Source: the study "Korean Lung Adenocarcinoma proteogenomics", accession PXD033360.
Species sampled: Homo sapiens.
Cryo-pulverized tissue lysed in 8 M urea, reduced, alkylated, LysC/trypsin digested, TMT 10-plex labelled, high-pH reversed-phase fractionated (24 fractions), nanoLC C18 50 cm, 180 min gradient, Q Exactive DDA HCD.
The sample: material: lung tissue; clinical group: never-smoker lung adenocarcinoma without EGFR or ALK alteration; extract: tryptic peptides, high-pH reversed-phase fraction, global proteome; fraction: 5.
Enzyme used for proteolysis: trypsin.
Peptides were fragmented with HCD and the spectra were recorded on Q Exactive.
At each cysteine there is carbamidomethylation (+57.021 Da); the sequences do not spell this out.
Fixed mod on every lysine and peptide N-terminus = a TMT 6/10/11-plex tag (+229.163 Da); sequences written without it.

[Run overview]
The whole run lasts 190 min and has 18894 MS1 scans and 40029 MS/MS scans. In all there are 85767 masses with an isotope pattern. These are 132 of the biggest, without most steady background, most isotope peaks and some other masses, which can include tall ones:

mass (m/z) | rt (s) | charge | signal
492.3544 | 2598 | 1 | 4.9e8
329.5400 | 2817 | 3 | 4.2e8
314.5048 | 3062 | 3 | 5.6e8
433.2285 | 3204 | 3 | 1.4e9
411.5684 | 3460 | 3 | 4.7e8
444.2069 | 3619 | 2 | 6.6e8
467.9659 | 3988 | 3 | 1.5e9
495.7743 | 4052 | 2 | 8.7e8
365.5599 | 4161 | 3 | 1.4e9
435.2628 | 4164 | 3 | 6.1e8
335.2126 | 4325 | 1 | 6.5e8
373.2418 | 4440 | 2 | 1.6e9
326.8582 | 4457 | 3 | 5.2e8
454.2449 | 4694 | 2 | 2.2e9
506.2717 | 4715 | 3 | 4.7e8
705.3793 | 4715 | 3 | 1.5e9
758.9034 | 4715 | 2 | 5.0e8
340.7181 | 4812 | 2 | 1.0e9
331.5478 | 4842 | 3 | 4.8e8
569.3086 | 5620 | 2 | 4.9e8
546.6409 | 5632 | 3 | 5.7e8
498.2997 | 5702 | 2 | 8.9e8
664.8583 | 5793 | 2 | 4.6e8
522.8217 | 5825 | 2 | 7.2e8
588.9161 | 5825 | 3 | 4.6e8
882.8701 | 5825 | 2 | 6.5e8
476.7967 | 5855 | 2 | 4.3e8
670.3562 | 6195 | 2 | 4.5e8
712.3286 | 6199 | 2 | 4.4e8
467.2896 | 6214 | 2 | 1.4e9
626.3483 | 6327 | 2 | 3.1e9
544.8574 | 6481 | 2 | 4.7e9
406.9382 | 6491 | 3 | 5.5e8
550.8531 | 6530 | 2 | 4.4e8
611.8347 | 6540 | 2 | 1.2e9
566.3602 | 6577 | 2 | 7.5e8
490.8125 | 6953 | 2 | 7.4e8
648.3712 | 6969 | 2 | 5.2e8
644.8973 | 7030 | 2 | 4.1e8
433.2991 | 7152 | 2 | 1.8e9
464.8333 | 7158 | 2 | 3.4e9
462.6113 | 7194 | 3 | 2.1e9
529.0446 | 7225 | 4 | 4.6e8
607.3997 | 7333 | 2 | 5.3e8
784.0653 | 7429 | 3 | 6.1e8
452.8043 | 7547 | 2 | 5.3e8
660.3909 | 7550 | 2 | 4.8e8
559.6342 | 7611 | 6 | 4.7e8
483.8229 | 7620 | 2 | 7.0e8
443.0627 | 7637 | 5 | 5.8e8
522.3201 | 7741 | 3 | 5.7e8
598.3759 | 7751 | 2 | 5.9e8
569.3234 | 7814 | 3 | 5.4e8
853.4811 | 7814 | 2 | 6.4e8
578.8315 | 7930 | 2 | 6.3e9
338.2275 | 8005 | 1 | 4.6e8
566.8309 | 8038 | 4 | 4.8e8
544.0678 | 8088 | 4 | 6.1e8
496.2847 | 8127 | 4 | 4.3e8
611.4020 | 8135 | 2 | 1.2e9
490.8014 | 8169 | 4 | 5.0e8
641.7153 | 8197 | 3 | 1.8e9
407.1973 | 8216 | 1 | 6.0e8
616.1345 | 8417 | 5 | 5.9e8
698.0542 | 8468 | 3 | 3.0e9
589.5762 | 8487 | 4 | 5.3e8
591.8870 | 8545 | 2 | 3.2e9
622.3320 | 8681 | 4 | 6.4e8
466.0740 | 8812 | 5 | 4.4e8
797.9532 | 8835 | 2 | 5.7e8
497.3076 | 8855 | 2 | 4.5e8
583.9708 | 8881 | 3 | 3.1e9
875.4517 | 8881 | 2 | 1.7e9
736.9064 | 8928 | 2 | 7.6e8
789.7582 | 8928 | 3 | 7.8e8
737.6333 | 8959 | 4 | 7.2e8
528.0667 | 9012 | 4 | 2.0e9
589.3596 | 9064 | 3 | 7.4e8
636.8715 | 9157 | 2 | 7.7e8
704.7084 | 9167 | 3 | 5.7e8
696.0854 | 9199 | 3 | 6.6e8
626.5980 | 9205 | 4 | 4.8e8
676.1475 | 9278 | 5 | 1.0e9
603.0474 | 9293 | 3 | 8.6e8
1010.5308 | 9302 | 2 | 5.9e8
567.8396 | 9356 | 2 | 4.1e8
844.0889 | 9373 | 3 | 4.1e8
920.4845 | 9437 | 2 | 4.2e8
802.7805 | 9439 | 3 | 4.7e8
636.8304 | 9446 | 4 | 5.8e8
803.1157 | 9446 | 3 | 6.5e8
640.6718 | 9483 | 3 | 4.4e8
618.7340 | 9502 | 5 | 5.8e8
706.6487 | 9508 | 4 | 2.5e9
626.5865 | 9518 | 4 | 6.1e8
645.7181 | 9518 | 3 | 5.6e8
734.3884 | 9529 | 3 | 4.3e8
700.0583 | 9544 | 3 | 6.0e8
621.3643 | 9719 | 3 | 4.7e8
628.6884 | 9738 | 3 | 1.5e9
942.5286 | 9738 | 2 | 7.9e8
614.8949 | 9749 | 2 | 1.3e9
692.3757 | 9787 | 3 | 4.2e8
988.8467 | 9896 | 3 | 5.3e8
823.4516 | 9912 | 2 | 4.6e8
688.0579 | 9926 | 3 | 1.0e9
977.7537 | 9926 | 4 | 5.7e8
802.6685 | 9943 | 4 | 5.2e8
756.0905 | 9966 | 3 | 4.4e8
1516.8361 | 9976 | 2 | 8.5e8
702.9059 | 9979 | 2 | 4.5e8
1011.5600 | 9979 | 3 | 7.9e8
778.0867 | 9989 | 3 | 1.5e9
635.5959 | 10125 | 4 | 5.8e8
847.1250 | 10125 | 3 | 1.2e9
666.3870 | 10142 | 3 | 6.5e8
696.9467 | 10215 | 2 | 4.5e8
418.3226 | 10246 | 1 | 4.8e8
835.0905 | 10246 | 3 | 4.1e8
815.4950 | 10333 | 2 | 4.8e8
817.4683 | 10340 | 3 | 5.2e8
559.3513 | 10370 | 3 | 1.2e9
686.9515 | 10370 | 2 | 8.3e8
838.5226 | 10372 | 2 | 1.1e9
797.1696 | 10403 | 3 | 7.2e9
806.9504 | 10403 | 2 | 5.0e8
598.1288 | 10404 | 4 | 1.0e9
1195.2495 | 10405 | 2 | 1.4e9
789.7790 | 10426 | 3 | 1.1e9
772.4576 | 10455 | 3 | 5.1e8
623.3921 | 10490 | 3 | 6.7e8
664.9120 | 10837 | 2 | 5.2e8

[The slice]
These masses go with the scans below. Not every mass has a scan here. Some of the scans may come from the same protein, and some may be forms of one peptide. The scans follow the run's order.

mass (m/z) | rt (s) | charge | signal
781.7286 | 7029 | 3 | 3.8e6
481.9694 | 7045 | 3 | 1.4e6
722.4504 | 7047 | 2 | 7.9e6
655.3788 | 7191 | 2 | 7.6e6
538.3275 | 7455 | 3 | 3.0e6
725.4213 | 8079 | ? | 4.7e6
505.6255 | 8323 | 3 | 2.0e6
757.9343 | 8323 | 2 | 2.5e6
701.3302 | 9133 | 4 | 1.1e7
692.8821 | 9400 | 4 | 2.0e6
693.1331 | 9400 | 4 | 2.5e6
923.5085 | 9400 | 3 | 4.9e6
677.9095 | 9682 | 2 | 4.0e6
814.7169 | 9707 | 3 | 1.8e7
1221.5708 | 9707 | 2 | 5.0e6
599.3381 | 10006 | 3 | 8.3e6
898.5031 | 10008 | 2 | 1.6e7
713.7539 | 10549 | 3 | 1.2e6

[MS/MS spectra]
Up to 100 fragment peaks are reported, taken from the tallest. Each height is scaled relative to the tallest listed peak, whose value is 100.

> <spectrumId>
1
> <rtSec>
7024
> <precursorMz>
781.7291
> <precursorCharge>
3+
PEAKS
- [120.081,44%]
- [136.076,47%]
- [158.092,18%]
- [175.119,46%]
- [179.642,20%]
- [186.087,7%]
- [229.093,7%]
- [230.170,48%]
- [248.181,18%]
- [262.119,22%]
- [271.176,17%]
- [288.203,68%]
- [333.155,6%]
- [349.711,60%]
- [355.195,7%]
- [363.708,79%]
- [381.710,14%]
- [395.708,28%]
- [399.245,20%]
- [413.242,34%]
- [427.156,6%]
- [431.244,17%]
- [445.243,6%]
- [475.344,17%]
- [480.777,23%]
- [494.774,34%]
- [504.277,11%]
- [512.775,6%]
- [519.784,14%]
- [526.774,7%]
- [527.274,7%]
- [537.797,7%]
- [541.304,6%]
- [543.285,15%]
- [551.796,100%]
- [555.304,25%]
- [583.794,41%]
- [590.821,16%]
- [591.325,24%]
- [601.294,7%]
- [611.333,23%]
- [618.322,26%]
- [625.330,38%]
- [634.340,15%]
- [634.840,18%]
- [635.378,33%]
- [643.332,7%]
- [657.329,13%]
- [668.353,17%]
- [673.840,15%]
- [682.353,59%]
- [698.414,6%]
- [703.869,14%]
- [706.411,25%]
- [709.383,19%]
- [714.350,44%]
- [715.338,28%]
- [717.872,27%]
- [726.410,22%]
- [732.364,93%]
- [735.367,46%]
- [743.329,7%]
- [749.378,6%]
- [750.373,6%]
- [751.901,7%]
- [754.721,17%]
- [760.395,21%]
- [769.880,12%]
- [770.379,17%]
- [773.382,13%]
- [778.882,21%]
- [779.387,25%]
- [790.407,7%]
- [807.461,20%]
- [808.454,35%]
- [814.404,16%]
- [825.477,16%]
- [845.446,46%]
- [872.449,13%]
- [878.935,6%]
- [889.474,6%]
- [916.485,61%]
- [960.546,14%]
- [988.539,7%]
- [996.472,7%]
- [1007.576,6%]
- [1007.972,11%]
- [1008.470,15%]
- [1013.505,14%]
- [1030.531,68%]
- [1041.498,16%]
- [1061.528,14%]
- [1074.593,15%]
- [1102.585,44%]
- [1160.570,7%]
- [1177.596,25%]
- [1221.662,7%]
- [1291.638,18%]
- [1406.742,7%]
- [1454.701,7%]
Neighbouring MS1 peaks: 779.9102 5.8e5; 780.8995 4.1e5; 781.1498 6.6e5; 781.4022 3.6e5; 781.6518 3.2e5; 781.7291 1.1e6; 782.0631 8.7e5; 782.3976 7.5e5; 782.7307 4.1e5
Possible identities: {"RM(ox)QEVYNFNAINNSEIR": 0.99}
Ion assignments: Imm-F at 120.081, Imm-Y at 136.076, y1-NH3 at 158.092, y1 at 175.119, tag ion at 230.170, y2-NH3 at 271.176, y2 at 288.203, internal FNA at 333.155, b4++ at 395.708, b5++ at 445.243, y4 at 504.277, b6++ at 526.774, b6++ isotope at 527.274, b7++ at 583.794, y5-NH3 at 601.294, y5 at 618.322, b8++ at 657.329, b9++ at 714.350, y6-NH3 at 715.338, b4-CH4SO at 726.410, y6 at 732.364, precursor-CH4SO+++ at 760.395, b4-NH3 at 773.382, b4 at 790.407, b5-CH4SO at 825.477, y7 at 845.446, b5-NH3 at 872.449, b5 at 889.474, y8 at 916.485, b6-CH4SO at 988.539, y9-NH3 at 1013.505, y9 at 1030.531, b7-CH4SO at 1102.585, y10-NH3 at 1160.570, y10 at 1177.596, y11 at 1291.638, y12 at 1454.701

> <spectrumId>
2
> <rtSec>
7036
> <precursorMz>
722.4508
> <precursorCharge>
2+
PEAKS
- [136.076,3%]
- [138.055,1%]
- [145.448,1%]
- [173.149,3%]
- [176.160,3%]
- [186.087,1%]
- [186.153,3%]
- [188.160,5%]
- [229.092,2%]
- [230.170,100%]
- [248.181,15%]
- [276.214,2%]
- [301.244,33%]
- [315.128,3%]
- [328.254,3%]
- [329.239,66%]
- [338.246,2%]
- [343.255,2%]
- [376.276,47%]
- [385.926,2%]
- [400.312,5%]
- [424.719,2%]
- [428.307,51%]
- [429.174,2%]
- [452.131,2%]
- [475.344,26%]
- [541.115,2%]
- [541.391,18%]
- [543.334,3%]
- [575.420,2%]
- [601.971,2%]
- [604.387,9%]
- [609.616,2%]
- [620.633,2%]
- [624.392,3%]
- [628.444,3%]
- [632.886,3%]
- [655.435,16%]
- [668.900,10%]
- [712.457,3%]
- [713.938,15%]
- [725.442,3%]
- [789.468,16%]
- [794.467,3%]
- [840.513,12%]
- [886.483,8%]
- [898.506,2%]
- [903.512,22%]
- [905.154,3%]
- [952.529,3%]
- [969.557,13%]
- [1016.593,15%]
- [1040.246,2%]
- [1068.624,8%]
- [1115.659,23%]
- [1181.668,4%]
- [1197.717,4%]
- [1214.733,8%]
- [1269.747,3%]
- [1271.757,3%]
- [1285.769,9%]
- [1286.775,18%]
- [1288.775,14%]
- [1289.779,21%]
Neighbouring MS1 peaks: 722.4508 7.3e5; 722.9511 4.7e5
Possible identities: {"VVINGQEVK": 0.99}
Ion assignments: internal GQ at 186.087, tag ion at 230.170, a1 at 301.244, internal GQE at 315.128, b1 at 329.239, y1 at 376.276, a2 at 400.312, b2 at 428.307, internal NGQE at 429.174, y2 at 475.344, b3 at 541.391, y3 at 604.387, b4 at 655.435, b5 at 712.457, precursor-NH3++ at 713.938, y5 at 789.468, b6 at 840.513, y6-NH3 at 886.483, y6 at 903.512, b7-NH3 at 952.529, b7 at 969.557, y7 at 1016.593, b8 at 1068.624, y8 at 1115.659

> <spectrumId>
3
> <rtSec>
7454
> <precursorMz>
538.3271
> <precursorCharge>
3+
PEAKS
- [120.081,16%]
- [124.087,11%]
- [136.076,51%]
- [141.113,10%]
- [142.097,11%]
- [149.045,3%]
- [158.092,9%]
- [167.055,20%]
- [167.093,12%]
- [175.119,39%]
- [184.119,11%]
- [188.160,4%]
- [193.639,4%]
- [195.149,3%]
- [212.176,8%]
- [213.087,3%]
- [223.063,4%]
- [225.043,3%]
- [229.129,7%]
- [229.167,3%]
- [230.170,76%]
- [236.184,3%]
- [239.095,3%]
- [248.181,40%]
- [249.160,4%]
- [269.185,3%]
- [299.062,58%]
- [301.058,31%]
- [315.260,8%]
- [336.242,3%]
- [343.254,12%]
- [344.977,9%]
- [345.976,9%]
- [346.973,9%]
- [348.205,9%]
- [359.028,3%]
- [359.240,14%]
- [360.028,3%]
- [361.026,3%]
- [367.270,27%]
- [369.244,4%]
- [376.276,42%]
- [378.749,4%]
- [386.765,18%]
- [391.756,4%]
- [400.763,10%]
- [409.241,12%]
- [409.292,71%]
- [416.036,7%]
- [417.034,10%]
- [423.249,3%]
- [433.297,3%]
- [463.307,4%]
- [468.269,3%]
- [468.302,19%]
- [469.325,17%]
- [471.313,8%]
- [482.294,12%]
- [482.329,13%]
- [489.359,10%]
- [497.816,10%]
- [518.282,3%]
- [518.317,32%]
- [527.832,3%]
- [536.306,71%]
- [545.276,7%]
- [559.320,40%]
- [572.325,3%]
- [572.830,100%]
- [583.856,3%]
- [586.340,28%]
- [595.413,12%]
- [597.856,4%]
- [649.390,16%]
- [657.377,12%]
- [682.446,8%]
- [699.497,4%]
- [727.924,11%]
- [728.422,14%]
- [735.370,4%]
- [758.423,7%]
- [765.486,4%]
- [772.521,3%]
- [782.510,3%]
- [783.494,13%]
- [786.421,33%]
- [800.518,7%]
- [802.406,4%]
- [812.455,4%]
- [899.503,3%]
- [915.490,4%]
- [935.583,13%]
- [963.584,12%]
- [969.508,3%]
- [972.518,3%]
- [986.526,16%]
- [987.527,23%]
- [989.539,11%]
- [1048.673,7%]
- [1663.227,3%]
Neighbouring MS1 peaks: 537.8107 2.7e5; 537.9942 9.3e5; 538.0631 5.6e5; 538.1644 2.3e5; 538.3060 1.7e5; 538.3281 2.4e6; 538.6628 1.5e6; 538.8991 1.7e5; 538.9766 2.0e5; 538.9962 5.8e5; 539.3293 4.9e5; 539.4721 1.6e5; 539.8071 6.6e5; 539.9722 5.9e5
Possible identities: {"RLLSTYICK as its M+1 isotope": 0.99}
Ion assignments: Imm-Y at 136.076, b1++ at 193.639, tag ion at 230.170, y1 at 376.276, b5-H2O++ at 391.756, b5++ at 400.763, b6++ at 482.294, b2-NH3 at 482.329, y2 at 536.306, b3-NH3 at 595.413, y3 at 649.390, b4-NH3 at 682.446, a5 at 772.521, b5-H2O at 782.510, b5-NH3 at 783.494, b5 at 800.518, y4 at 812.455, a6 at 935.583, b6 at 963.584

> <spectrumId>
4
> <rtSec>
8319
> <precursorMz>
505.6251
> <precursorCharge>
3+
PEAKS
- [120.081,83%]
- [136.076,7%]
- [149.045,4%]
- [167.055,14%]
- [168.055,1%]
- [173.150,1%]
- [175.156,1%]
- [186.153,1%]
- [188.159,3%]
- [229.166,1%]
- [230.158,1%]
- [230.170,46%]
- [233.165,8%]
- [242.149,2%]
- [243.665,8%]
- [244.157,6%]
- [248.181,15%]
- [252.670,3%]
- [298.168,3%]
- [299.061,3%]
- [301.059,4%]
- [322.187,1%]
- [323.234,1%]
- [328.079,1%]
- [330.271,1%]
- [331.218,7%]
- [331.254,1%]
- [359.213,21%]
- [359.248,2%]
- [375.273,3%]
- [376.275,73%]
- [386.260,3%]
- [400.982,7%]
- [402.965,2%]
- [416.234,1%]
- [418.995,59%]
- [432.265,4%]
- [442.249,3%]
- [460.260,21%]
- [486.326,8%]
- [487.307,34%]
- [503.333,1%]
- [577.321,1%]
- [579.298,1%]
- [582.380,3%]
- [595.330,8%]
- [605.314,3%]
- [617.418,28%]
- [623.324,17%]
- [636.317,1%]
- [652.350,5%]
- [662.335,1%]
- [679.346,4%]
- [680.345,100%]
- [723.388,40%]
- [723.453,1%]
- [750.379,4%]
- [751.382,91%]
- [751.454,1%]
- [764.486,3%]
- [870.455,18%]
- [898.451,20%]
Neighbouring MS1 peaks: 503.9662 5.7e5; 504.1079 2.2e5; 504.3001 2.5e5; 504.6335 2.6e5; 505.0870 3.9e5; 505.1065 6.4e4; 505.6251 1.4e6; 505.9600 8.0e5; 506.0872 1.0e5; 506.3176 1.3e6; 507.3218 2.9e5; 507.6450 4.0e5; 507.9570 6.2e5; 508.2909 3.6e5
Possible identities: {"ETYGAFLQK": 0.99}
Ion assignments: Imm-F at 120.081, Imm-Y at 136.076, tag ion at 230.170, internal LQ at 242.149, y2-NH3++ at 244.157, y2++ at 252.670, a1 at 331.218, b1 at 359.213, y1-NH3 at 359.248, y1 at 376.275, a2 at 432.265, b2-H2O at 442.249, b2 at 460.260, y2-H2O at 486.326, y2-NH3 at 487.307, a3 at 595.330, b3-H2O at 605.314, y3 at 617.418, b3 at 623.324, a4 at 652.350, b4-H2O at 662.335, b4 at 680.345, a5 at 723.388, b5 at 751.382, y4 at 764.486, a6 at 870.455, b6 at 898.451

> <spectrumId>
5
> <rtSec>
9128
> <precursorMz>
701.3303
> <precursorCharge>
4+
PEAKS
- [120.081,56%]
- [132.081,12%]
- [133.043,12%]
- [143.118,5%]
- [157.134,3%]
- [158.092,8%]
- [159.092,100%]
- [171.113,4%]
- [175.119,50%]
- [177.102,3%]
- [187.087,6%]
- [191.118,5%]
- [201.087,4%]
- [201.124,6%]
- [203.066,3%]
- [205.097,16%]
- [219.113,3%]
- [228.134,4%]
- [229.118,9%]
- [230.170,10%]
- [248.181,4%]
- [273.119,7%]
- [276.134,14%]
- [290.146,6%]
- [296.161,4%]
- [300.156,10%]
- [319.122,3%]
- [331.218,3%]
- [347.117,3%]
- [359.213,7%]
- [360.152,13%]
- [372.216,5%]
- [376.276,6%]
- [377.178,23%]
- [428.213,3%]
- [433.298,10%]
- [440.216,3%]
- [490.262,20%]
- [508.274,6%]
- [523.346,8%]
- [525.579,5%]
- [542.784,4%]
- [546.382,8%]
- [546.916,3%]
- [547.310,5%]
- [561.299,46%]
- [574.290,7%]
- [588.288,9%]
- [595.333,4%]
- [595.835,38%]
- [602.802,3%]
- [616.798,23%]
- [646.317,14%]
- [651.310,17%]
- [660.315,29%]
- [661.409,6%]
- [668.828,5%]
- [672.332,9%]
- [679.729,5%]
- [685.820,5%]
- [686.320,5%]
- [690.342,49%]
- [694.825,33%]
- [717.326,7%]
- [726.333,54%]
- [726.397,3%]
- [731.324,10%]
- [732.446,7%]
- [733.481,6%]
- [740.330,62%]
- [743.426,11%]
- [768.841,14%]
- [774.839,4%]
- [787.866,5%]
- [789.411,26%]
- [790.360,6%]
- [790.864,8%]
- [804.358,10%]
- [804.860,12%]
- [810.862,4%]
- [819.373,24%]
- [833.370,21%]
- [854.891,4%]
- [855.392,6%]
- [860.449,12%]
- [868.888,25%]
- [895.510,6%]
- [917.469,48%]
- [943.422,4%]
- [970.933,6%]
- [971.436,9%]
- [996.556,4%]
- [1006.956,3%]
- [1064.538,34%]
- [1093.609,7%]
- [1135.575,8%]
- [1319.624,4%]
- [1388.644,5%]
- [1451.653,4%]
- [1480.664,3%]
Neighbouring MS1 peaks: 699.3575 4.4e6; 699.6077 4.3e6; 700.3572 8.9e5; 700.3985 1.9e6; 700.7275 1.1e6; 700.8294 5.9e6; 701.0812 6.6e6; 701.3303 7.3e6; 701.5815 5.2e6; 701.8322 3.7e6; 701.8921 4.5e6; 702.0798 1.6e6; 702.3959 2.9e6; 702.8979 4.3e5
Possible identities: {"EIRDQGSCGSCWAFGAVEAISDR as its M+2 isotope": 0.99}
Ion assignments: Imm-F at 120.081, Imm-C(cam) at 133.043, internal AV-CO at 143.118, y1-NH3 at 158.092, Imm-W at 159.092, internal AV at 171.113, y1 at 175.119, internal FG-CO at 177.102, internal AF-CO at 191.118, internal EA at 201.087, internal IS at 201.124, internal SD at 203.066, internal FG at 205.097, internal AF at 219.113, internal GAV at 228.134, internal VE at 229.118, tag ion at 230.170, y2-NH3 at 273.119, internal AFG at 276.134, y2 at 290.146, internal AVE at 300.156, internal CW-CO at 319.122, a1 at 331.218, internal CW at 347.117, b1 at 359.213, y3-NH3 at 360.152, b4++ at 372.216, y3 at 377.178, y4 at 490.262, b7++ at 508.274, y5 at 561.299, b8++ at 588.288, b9++ at 616.798, b10-H2O++ at 651.310, b10++ at 660.315, y6-H2O at 672.332, y6 at 690.342, b4-NH3 at 726.397, b11-H2O++ at 731.324, b11++ at 740.330, b4 at 743.426, y7 at 789.411, y15-NH3++ at 804.860, b12++ at 833.370, y8 at 860.449, b13++ at 868.888, y9 at 917.469, b15++ at 970.933, b15++ isotope at 971.436, y10 at 1064.538, y11 at 1135.575, b10 at 1319.624

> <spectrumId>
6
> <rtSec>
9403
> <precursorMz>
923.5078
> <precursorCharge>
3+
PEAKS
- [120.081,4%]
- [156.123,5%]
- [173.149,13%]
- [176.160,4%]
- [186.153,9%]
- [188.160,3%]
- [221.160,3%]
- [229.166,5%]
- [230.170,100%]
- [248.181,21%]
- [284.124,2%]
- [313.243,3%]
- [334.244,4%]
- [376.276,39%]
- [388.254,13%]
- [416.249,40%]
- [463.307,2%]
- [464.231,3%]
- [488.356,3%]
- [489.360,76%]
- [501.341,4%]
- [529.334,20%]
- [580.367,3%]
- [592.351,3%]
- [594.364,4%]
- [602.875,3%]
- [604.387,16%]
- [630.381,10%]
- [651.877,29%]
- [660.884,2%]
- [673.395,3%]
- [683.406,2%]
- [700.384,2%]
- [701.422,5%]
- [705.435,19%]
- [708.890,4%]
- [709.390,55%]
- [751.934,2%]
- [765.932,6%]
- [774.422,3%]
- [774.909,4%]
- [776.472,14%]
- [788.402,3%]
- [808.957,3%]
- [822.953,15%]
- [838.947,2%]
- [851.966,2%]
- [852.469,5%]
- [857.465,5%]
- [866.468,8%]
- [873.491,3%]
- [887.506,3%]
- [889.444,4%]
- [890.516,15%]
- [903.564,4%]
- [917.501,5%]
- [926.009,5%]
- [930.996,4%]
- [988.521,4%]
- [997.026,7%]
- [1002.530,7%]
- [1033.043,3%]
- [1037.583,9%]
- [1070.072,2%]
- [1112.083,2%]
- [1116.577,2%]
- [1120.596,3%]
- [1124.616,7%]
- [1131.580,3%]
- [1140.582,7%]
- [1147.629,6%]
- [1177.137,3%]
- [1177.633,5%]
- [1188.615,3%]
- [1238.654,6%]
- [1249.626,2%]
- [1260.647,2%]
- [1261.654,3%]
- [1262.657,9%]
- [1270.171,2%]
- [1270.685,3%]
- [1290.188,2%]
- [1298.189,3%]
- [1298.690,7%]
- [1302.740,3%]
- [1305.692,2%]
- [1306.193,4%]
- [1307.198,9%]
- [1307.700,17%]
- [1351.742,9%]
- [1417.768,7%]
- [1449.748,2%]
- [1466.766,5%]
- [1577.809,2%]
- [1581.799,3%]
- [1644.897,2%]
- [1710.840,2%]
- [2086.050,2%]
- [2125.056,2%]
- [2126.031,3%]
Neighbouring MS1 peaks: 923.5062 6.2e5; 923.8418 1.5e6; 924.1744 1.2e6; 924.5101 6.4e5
Possible identities: {"WITAKEDDLNSFNATDLK": 0.99}
Ion assignments: Imm-F at 120.081, tag ion at 230.170, y1 at 376.276, a1 at 388.254, b1 at 416.249, y2 at 489.360, a2 at 501.341, b2 at 529.334, b6++ at 594.364, y3 at 604.387, b3 at 630.381, b7++ at 651.877, b4-H2O at 683.406, b8-H2O++ at 700.384, b4 at 701.422, y4 at 705.435, b8++ at 709.390, b9++ at 765.932, y5 at 776.472, b10++ at 822.953, b11-H2O++ at 857.465, b11++ at 866.468, y6-NH3 at 873.491, y6 at 890.516, precursor-H2O+++ at 917.501, b12-H2O++ at 930.996, b13-NH3++ at 988.521, b13++ at 997.026, y7 at 1037.583, y15++ at 1070.072, y16-NH3++ at 1112.083, y16++ at 1120.596, y8 at 1124.616, b16-H2O++ at 1131.580, b16++ at 1140.582, y17++ at 1177.137, y17++ isotope at 1177.633, b17-NH3++ at 1188.615, y9 at 1238.654, b7 at 1302.740, y10 at 1351.742, b8 at 1417.768, y11-NH3 at 1449.748, y11 at 1466.766, y12 at 1581.799, b10 at 1644.897, y13 at 1710.840

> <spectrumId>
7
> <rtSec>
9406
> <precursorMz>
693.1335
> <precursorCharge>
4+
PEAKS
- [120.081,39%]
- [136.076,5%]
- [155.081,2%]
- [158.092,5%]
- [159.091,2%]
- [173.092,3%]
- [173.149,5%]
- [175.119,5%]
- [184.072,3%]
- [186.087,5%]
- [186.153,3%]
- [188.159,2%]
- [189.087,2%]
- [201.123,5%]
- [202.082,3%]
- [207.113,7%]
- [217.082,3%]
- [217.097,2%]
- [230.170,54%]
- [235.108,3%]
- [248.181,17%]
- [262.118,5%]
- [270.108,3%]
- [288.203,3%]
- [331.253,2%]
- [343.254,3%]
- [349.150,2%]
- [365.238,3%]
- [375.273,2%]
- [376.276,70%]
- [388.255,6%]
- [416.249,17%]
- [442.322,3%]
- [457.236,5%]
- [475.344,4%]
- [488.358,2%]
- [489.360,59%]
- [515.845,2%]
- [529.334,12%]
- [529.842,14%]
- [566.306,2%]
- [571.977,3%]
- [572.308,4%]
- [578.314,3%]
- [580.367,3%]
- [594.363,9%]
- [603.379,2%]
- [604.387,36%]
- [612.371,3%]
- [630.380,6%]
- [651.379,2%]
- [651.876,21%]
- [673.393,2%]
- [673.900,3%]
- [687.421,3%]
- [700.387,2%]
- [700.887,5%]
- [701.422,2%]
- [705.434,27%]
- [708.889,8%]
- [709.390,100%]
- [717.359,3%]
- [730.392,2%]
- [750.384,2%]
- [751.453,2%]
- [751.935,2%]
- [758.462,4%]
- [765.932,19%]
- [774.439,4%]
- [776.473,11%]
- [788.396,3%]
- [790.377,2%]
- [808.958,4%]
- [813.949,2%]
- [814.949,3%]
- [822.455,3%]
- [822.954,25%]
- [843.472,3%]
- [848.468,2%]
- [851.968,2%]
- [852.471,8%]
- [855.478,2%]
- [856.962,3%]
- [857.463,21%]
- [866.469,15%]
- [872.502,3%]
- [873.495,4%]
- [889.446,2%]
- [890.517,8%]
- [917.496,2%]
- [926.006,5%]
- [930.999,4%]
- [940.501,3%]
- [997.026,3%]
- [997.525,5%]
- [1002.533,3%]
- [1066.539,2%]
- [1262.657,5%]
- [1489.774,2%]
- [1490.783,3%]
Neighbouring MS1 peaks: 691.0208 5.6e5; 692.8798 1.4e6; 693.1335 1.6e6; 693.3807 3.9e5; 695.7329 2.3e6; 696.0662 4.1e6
Possible identities: {"WITAKEDDLNSFNATDLK as its M+1 isotope": 0.99}
Ion assignments: Imm-F at 120.081, internal TA-H2O at 155.081, internal NA-CO at 158.092, Imm-W at 159.091, internal TA at 173.092, internal NS-H2O at 184.072, internal NA at 186.087, internal TD-CO at 189.087, internal NS at 202.082, internal SF-CO at 207.113, internal TD at 217.082, internal SF-H2O at 217.097, tag ion at 230.170, internal SF at 235.108, internal FN at 262.118, internal NSF at 349.150, y1 at 376.276, a1 at 388.255, b1 at 416.249, y2 at 489.360, b2 at 529.334, b5++ at 529.842, b6++ at 594.363, y3 at 604.387, b3-H2O at 612.371, b3 at 630.380, b7++ at 651.876, y4-H2O at 687.421, b8-H2O++ at 700.387, b8-H2O++ isotope at 700.887, b4 at 701.422, y4 at 705.434, b8++ at 709.390, internal KEDD at 717.359, y5-H2O at 758.462, b9++ at 765.932, y5 at 776.473, b10-H2O++ at 813.949, b10++ at 822.954, b11-H2O++ at 857.463, b11++ at 866.469, y6-H2O at 872.502, y6-NH3 at 873.495, y6 at 890.517, b12-H2O++ at 930.999, b13++ at 997.026, b13++ isotope at 997.525

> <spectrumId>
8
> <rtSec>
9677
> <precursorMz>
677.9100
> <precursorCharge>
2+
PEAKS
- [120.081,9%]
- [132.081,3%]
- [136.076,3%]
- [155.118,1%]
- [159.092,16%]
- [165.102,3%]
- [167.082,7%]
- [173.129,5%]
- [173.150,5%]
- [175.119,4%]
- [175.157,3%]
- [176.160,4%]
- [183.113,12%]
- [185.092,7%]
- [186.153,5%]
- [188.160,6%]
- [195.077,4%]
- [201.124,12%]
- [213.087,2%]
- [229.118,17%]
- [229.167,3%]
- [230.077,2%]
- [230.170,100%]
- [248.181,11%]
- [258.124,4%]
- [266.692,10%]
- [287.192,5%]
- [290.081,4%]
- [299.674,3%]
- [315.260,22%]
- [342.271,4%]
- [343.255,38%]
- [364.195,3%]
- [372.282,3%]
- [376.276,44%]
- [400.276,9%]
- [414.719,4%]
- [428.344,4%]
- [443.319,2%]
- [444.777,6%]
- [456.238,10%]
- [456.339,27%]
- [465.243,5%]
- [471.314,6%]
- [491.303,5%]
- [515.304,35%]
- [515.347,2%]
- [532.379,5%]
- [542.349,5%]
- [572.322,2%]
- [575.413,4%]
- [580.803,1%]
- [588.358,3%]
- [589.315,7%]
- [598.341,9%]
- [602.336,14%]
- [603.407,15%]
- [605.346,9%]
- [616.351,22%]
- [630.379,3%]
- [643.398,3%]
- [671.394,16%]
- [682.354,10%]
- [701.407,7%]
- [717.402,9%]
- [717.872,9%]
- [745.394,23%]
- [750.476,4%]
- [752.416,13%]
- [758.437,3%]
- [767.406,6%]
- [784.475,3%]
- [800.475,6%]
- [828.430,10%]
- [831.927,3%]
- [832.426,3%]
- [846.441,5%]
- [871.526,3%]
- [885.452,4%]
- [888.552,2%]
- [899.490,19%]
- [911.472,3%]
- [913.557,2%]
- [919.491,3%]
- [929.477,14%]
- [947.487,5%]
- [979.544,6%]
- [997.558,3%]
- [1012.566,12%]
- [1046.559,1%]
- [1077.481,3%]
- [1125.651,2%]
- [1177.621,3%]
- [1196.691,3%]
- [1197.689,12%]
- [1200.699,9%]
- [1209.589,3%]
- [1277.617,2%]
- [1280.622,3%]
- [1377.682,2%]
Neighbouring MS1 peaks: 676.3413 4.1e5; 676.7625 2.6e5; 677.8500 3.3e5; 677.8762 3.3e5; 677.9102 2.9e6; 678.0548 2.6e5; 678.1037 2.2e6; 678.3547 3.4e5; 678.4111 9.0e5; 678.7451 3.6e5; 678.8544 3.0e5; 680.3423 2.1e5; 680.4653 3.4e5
Possible identities: {"ILFFNDK": 0.99}
Ion assignments: Imm-F at 120.081, tag ion at 230.170, a1 at 315.260, b1 at 343.255, y1 at 376.276, a2 at 428.344, b2 at 456.339, y2 at 491.303, a3 at 575.413, b3 at 603.407, y3 at 605.346, b4 at 750.476, y4 at 752.416, y5 at 899.490, b6 at 979.544, y6 at 1012.566

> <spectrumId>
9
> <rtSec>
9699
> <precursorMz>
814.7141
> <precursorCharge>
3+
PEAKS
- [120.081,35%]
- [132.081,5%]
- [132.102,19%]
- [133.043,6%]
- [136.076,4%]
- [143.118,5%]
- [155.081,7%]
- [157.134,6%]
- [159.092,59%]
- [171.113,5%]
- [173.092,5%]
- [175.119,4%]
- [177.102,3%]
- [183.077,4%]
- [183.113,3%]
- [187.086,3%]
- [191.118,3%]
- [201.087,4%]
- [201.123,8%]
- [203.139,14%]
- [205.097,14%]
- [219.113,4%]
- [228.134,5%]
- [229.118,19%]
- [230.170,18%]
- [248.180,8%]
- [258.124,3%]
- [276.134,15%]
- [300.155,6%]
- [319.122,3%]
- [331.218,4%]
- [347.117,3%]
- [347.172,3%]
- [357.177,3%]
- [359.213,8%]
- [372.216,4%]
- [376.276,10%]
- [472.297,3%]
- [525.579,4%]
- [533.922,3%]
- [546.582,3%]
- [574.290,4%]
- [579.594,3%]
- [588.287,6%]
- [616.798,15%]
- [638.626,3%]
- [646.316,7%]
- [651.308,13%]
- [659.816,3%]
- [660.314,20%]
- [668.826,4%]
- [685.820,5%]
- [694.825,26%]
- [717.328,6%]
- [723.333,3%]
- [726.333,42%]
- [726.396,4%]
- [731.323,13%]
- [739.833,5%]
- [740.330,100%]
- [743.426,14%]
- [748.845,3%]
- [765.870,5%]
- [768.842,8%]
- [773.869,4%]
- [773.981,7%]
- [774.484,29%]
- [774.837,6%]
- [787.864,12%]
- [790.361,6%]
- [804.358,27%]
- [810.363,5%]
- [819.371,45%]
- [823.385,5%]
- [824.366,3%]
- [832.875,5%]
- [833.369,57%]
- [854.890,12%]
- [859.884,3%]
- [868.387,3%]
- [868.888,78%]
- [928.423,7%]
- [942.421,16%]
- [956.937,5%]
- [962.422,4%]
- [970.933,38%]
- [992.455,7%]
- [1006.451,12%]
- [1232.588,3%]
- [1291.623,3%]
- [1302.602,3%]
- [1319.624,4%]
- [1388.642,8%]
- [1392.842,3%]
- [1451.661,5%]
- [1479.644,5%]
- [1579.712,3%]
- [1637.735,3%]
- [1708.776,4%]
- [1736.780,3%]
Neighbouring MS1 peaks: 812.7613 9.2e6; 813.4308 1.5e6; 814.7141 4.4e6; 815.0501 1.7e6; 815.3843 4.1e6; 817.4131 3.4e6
Possible identities: {"EIRDQGSCGSCWAFGAVEAI": 0.99}
Ion assignments: Imm-F at 120.081, y1 at 132.102, Imm-C(cam) at 133.043, internal AV-CO at 143.118, Imm-W at 159.092, internal AV at 171.113, internal EA-CO at 173.092, internal FG-CO at 177.102, internal EA-H2O at 183.077, internal AF-CO at 191.118, internal EA at 201.087, internal VE-CO at 201.123, y2 at 203.139, internal FG at 205.097, internal AF at 219.113, internal GAV at 228.134, internal VE at 229.118, tag ion at 230.170, internal WA at 258.124, internal AFG at 276.134, internal AVE at 300.155, internal CW-CO at 319.122, a1 at 331.218, internal CW at 347.117, internal AFGA at 347.172, internal GAVE at 357.177, b1 at 359.213, b4++ at 372.216, b2 at 472.297, b8++ at 588.287, b9++ at 616.798, b10-H2O++ at 651.308, b10++ at 660.314, b4-NH3 at 726.396, b11-H2O++ at 731.323, b11++ at 740.330, b4 at 743.426, b12-H2O++ at 824.366, b12++ at 833.369, b13-H2O++ at 859.884, b13++ at 868.888, b14++ at 942.421, b15-NH3++ at 962.422, b15++ at 970.933, b16++ at 1006.451, b9 at 1232.588, a10 at 1291.623, b10-NH3 at 1302.602, b10 at 1319.624, a11 at 1451.661, b11 at 1479.644, a13 at 1708.776, b13 at 1736.780

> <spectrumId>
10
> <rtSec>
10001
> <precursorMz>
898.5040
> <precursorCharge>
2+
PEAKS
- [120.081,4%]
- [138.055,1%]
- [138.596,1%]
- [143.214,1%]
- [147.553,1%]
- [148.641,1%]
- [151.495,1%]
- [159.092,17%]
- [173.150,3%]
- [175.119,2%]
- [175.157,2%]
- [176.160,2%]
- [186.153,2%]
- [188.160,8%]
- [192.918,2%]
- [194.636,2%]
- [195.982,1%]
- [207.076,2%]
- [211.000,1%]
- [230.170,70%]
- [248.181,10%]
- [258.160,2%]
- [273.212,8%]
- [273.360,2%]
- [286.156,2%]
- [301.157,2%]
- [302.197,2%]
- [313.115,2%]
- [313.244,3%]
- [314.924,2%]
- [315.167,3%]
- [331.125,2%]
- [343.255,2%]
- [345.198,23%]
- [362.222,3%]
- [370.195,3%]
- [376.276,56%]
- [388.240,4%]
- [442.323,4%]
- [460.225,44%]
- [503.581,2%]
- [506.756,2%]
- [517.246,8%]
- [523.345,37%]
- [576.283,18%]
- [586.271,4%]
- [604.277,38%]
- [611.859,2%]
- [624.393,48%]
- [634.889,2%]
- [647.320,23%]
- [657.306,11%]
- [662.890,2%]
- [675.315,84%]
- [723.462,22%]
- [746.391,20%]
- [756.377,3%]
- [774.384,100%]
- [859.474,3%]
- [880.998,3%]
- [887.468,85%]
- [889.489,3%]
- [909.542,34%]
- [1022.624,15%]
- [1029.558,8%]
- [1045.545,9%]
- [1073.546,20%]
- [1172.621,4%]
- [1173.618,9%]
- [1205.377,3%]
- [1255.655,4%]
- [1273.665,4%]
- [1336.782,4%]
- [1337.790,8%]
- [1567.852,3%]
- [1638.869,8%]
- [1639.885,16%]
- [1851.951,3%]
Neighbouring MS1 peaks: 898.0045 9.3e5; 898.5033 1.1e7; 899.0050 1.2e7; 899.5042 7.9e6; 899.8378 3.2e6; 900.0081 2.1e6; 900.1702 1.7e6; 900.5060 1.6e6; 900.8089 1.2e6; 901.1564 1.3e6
Possible identities: {"DDGSAVIWVTFK": 0.99}
Ion assignments: Imm-F at 120.081, Imm-W at 159.092, tag ion at 230.170, internal WV-CO at 258.160, internal WV at 286.156, internal GSAV at 315.167, internal DGSA at 331.125, b1 at 345.198, y1 at 376.276, b2 at 460.225, b3 at 517.246, y2 at 523.345, a4 at 576.283, b4-H2O at 586.271, b4 at 604.277, y3 at 624.393, a5 at 647.320, b5-H2O at 657.306, b5 at 675.315, y4 at 723.462, a6 at 746.391, b6-H2O at 756.377, b6 at 774.384, a7 at 859.474, b7 at 887.468, y5 at 909.542, y6 at 1022.624, b8 at 1073.546, b9 at 1172.621, b10-H2O at 1255.655, b10 at 1273.665, y10 at 1336.782

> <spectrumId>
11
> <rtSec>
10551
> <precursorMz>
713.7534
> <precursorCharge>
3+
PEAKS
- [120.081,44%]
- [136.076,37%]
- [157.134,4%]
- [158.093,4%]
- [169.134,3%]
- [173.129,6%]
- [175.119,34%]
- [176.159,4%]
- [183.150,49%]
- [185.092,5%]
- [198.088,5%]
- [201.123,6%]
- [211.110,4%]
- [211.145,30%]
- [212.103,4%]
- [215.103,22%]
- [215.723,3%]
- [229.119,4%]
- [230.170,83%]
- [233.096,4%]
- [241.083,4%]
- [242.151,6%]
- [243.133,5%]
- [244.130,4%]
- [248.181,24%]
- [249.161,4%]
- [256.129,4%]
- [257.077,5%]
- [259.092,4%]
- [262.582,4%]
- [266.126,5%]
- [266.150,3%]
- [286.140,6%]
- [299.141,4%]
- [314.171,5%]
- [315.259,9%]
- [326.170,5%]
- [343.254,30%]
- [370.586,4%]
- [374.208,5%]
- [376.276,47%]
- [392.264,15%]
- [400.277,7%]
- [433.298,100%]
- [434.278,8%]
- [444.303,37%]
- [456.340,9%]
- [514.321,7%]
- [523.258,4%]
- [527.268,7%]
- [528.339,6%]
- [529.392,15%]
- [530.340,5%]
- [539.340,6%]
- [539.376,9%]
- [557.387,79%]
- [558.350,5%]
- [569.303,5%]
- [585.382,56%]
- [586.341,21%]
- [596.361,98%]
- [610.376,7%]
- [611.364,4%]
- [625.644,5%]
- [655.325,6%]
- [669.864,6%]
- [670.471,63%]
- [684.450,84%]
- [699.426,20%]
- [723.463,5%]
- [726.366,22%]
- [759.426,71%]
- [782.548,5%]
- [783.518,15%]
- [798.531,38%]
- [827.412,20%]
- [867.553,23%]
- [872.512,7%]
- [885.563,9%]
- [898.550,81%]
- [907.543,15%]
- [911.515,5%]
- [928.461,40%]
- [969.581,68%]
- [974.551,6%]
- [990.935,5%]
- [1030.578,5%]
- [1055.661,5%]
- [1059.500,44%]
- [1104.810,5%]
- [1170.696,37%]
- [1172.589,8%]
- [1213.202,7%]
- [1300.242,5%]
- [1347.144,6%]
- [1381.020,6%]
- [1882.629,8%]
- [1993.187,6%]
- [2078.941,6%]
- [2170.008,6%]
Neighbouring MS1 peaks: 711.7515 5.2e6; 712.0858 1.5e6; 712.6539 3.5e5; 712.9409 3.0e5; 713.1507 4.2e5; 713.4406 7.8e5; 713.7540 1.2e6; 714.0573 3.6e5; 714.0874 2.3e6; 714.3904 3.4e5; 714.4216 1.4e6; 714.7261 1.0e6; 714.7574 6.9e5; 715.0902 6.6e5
Possible identities: {"LTILQSLGDPLYYGK": 0.99}
Ion assignments: Imm-Y at 136.076, tag ion at 230.170, internal LGD at 286.140, a1 at 315.259, internal DPL at 326.170, b1 at 343.254, internal PLY at 374.208, y1 at 376.276, y2 at 433.298, b2 at 444.303, a3 at 529.392, b3-H2O at 539.376, b3 at 557.387, y3 at 596.361, b4 at 670.471, y4 at 759.426, b5 at 798.531, b6-H2O at 867.553, y5 at 872.512, b6 at 885.563, b8 at 1055.661, b9 at 1170.696

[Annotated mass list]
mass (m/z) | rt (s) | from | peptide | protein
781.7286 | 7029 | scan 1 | RM(ox)QEVYNFNAINNSEIR | LTA4H
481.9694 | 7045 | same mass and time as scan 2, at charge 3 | VVINGQEVK | LTA4H
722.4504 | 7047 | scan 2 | VVINGQEVK | LTA4H
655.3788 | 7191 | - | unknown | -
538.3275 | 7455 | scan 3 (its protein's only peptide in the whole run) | RLLSTYICK as its M+1 isotope | EXOC7 (rests on one peptide)
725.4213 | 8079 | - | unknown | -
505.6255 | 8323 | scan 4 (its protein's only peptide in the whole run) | ETYGAFLQK | EXOC7 (rests on one peptide)
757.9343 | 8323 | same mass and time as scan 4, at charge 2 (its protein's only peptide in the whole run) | ETYGAFLQK | EXOC7 (rests on one peptide)
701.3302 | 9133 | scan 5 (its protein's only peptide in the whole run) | EIRDQGSCGSCWAFGAVEAISDR as its M+2 isotope | CTSB (rests on one peptide)
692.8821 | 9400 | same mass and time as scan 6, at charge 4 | WITAKEDDLNSFNATDLK | LTA4H
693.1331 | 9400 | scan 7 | WITAKEDDLNSFNATDLK as its M+1 isotope | LTA4H
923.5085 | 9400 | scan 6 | WITAKEDDLNSFNATDLK | LTA4H
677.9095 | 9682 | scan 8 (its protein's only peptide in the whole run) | ILFFNDK | GTF2E2 (rests on one peptide)
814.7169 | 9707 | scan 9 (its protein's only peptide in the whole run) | EIRDQGSCGSCWAFGAVEAI | CTSB (rests on one peptide)
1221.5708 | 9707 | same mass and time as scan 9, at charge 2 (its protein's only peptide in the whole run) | EIRDQGSCGSCWAFGAVEAI | CTSB (rests on one peptide)
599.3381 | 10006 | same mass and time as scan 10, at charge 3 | DDGSAVIWVTFK | COTL1
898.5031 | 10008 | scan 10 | DDGSAVIWVTFK | COTL1
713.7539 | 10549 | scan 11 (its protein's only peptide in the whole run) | LTILQSLGDPLYYGK | SUPT20H (rests on one peptide)

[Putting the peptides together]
- Scans 1, 2, 6 and 7: 3 peptides of Leukotriene A-4 hydrolase (LTA4H, P09960). These scans cover residues 65-73, 476-493 and 520-536 of its 611 residues.
- Scans 3 and 4: 2 peptides of Exocyst complex component 7 (EXOC7, Q9UPT5). These scans cover residues 543-551 and 694-702 of its 735 residues.
- Scans 5 and 9: 2 peptides of Cathepsin B (CTSB, P07858). These scans cover residues 98-120 of its 339 residues.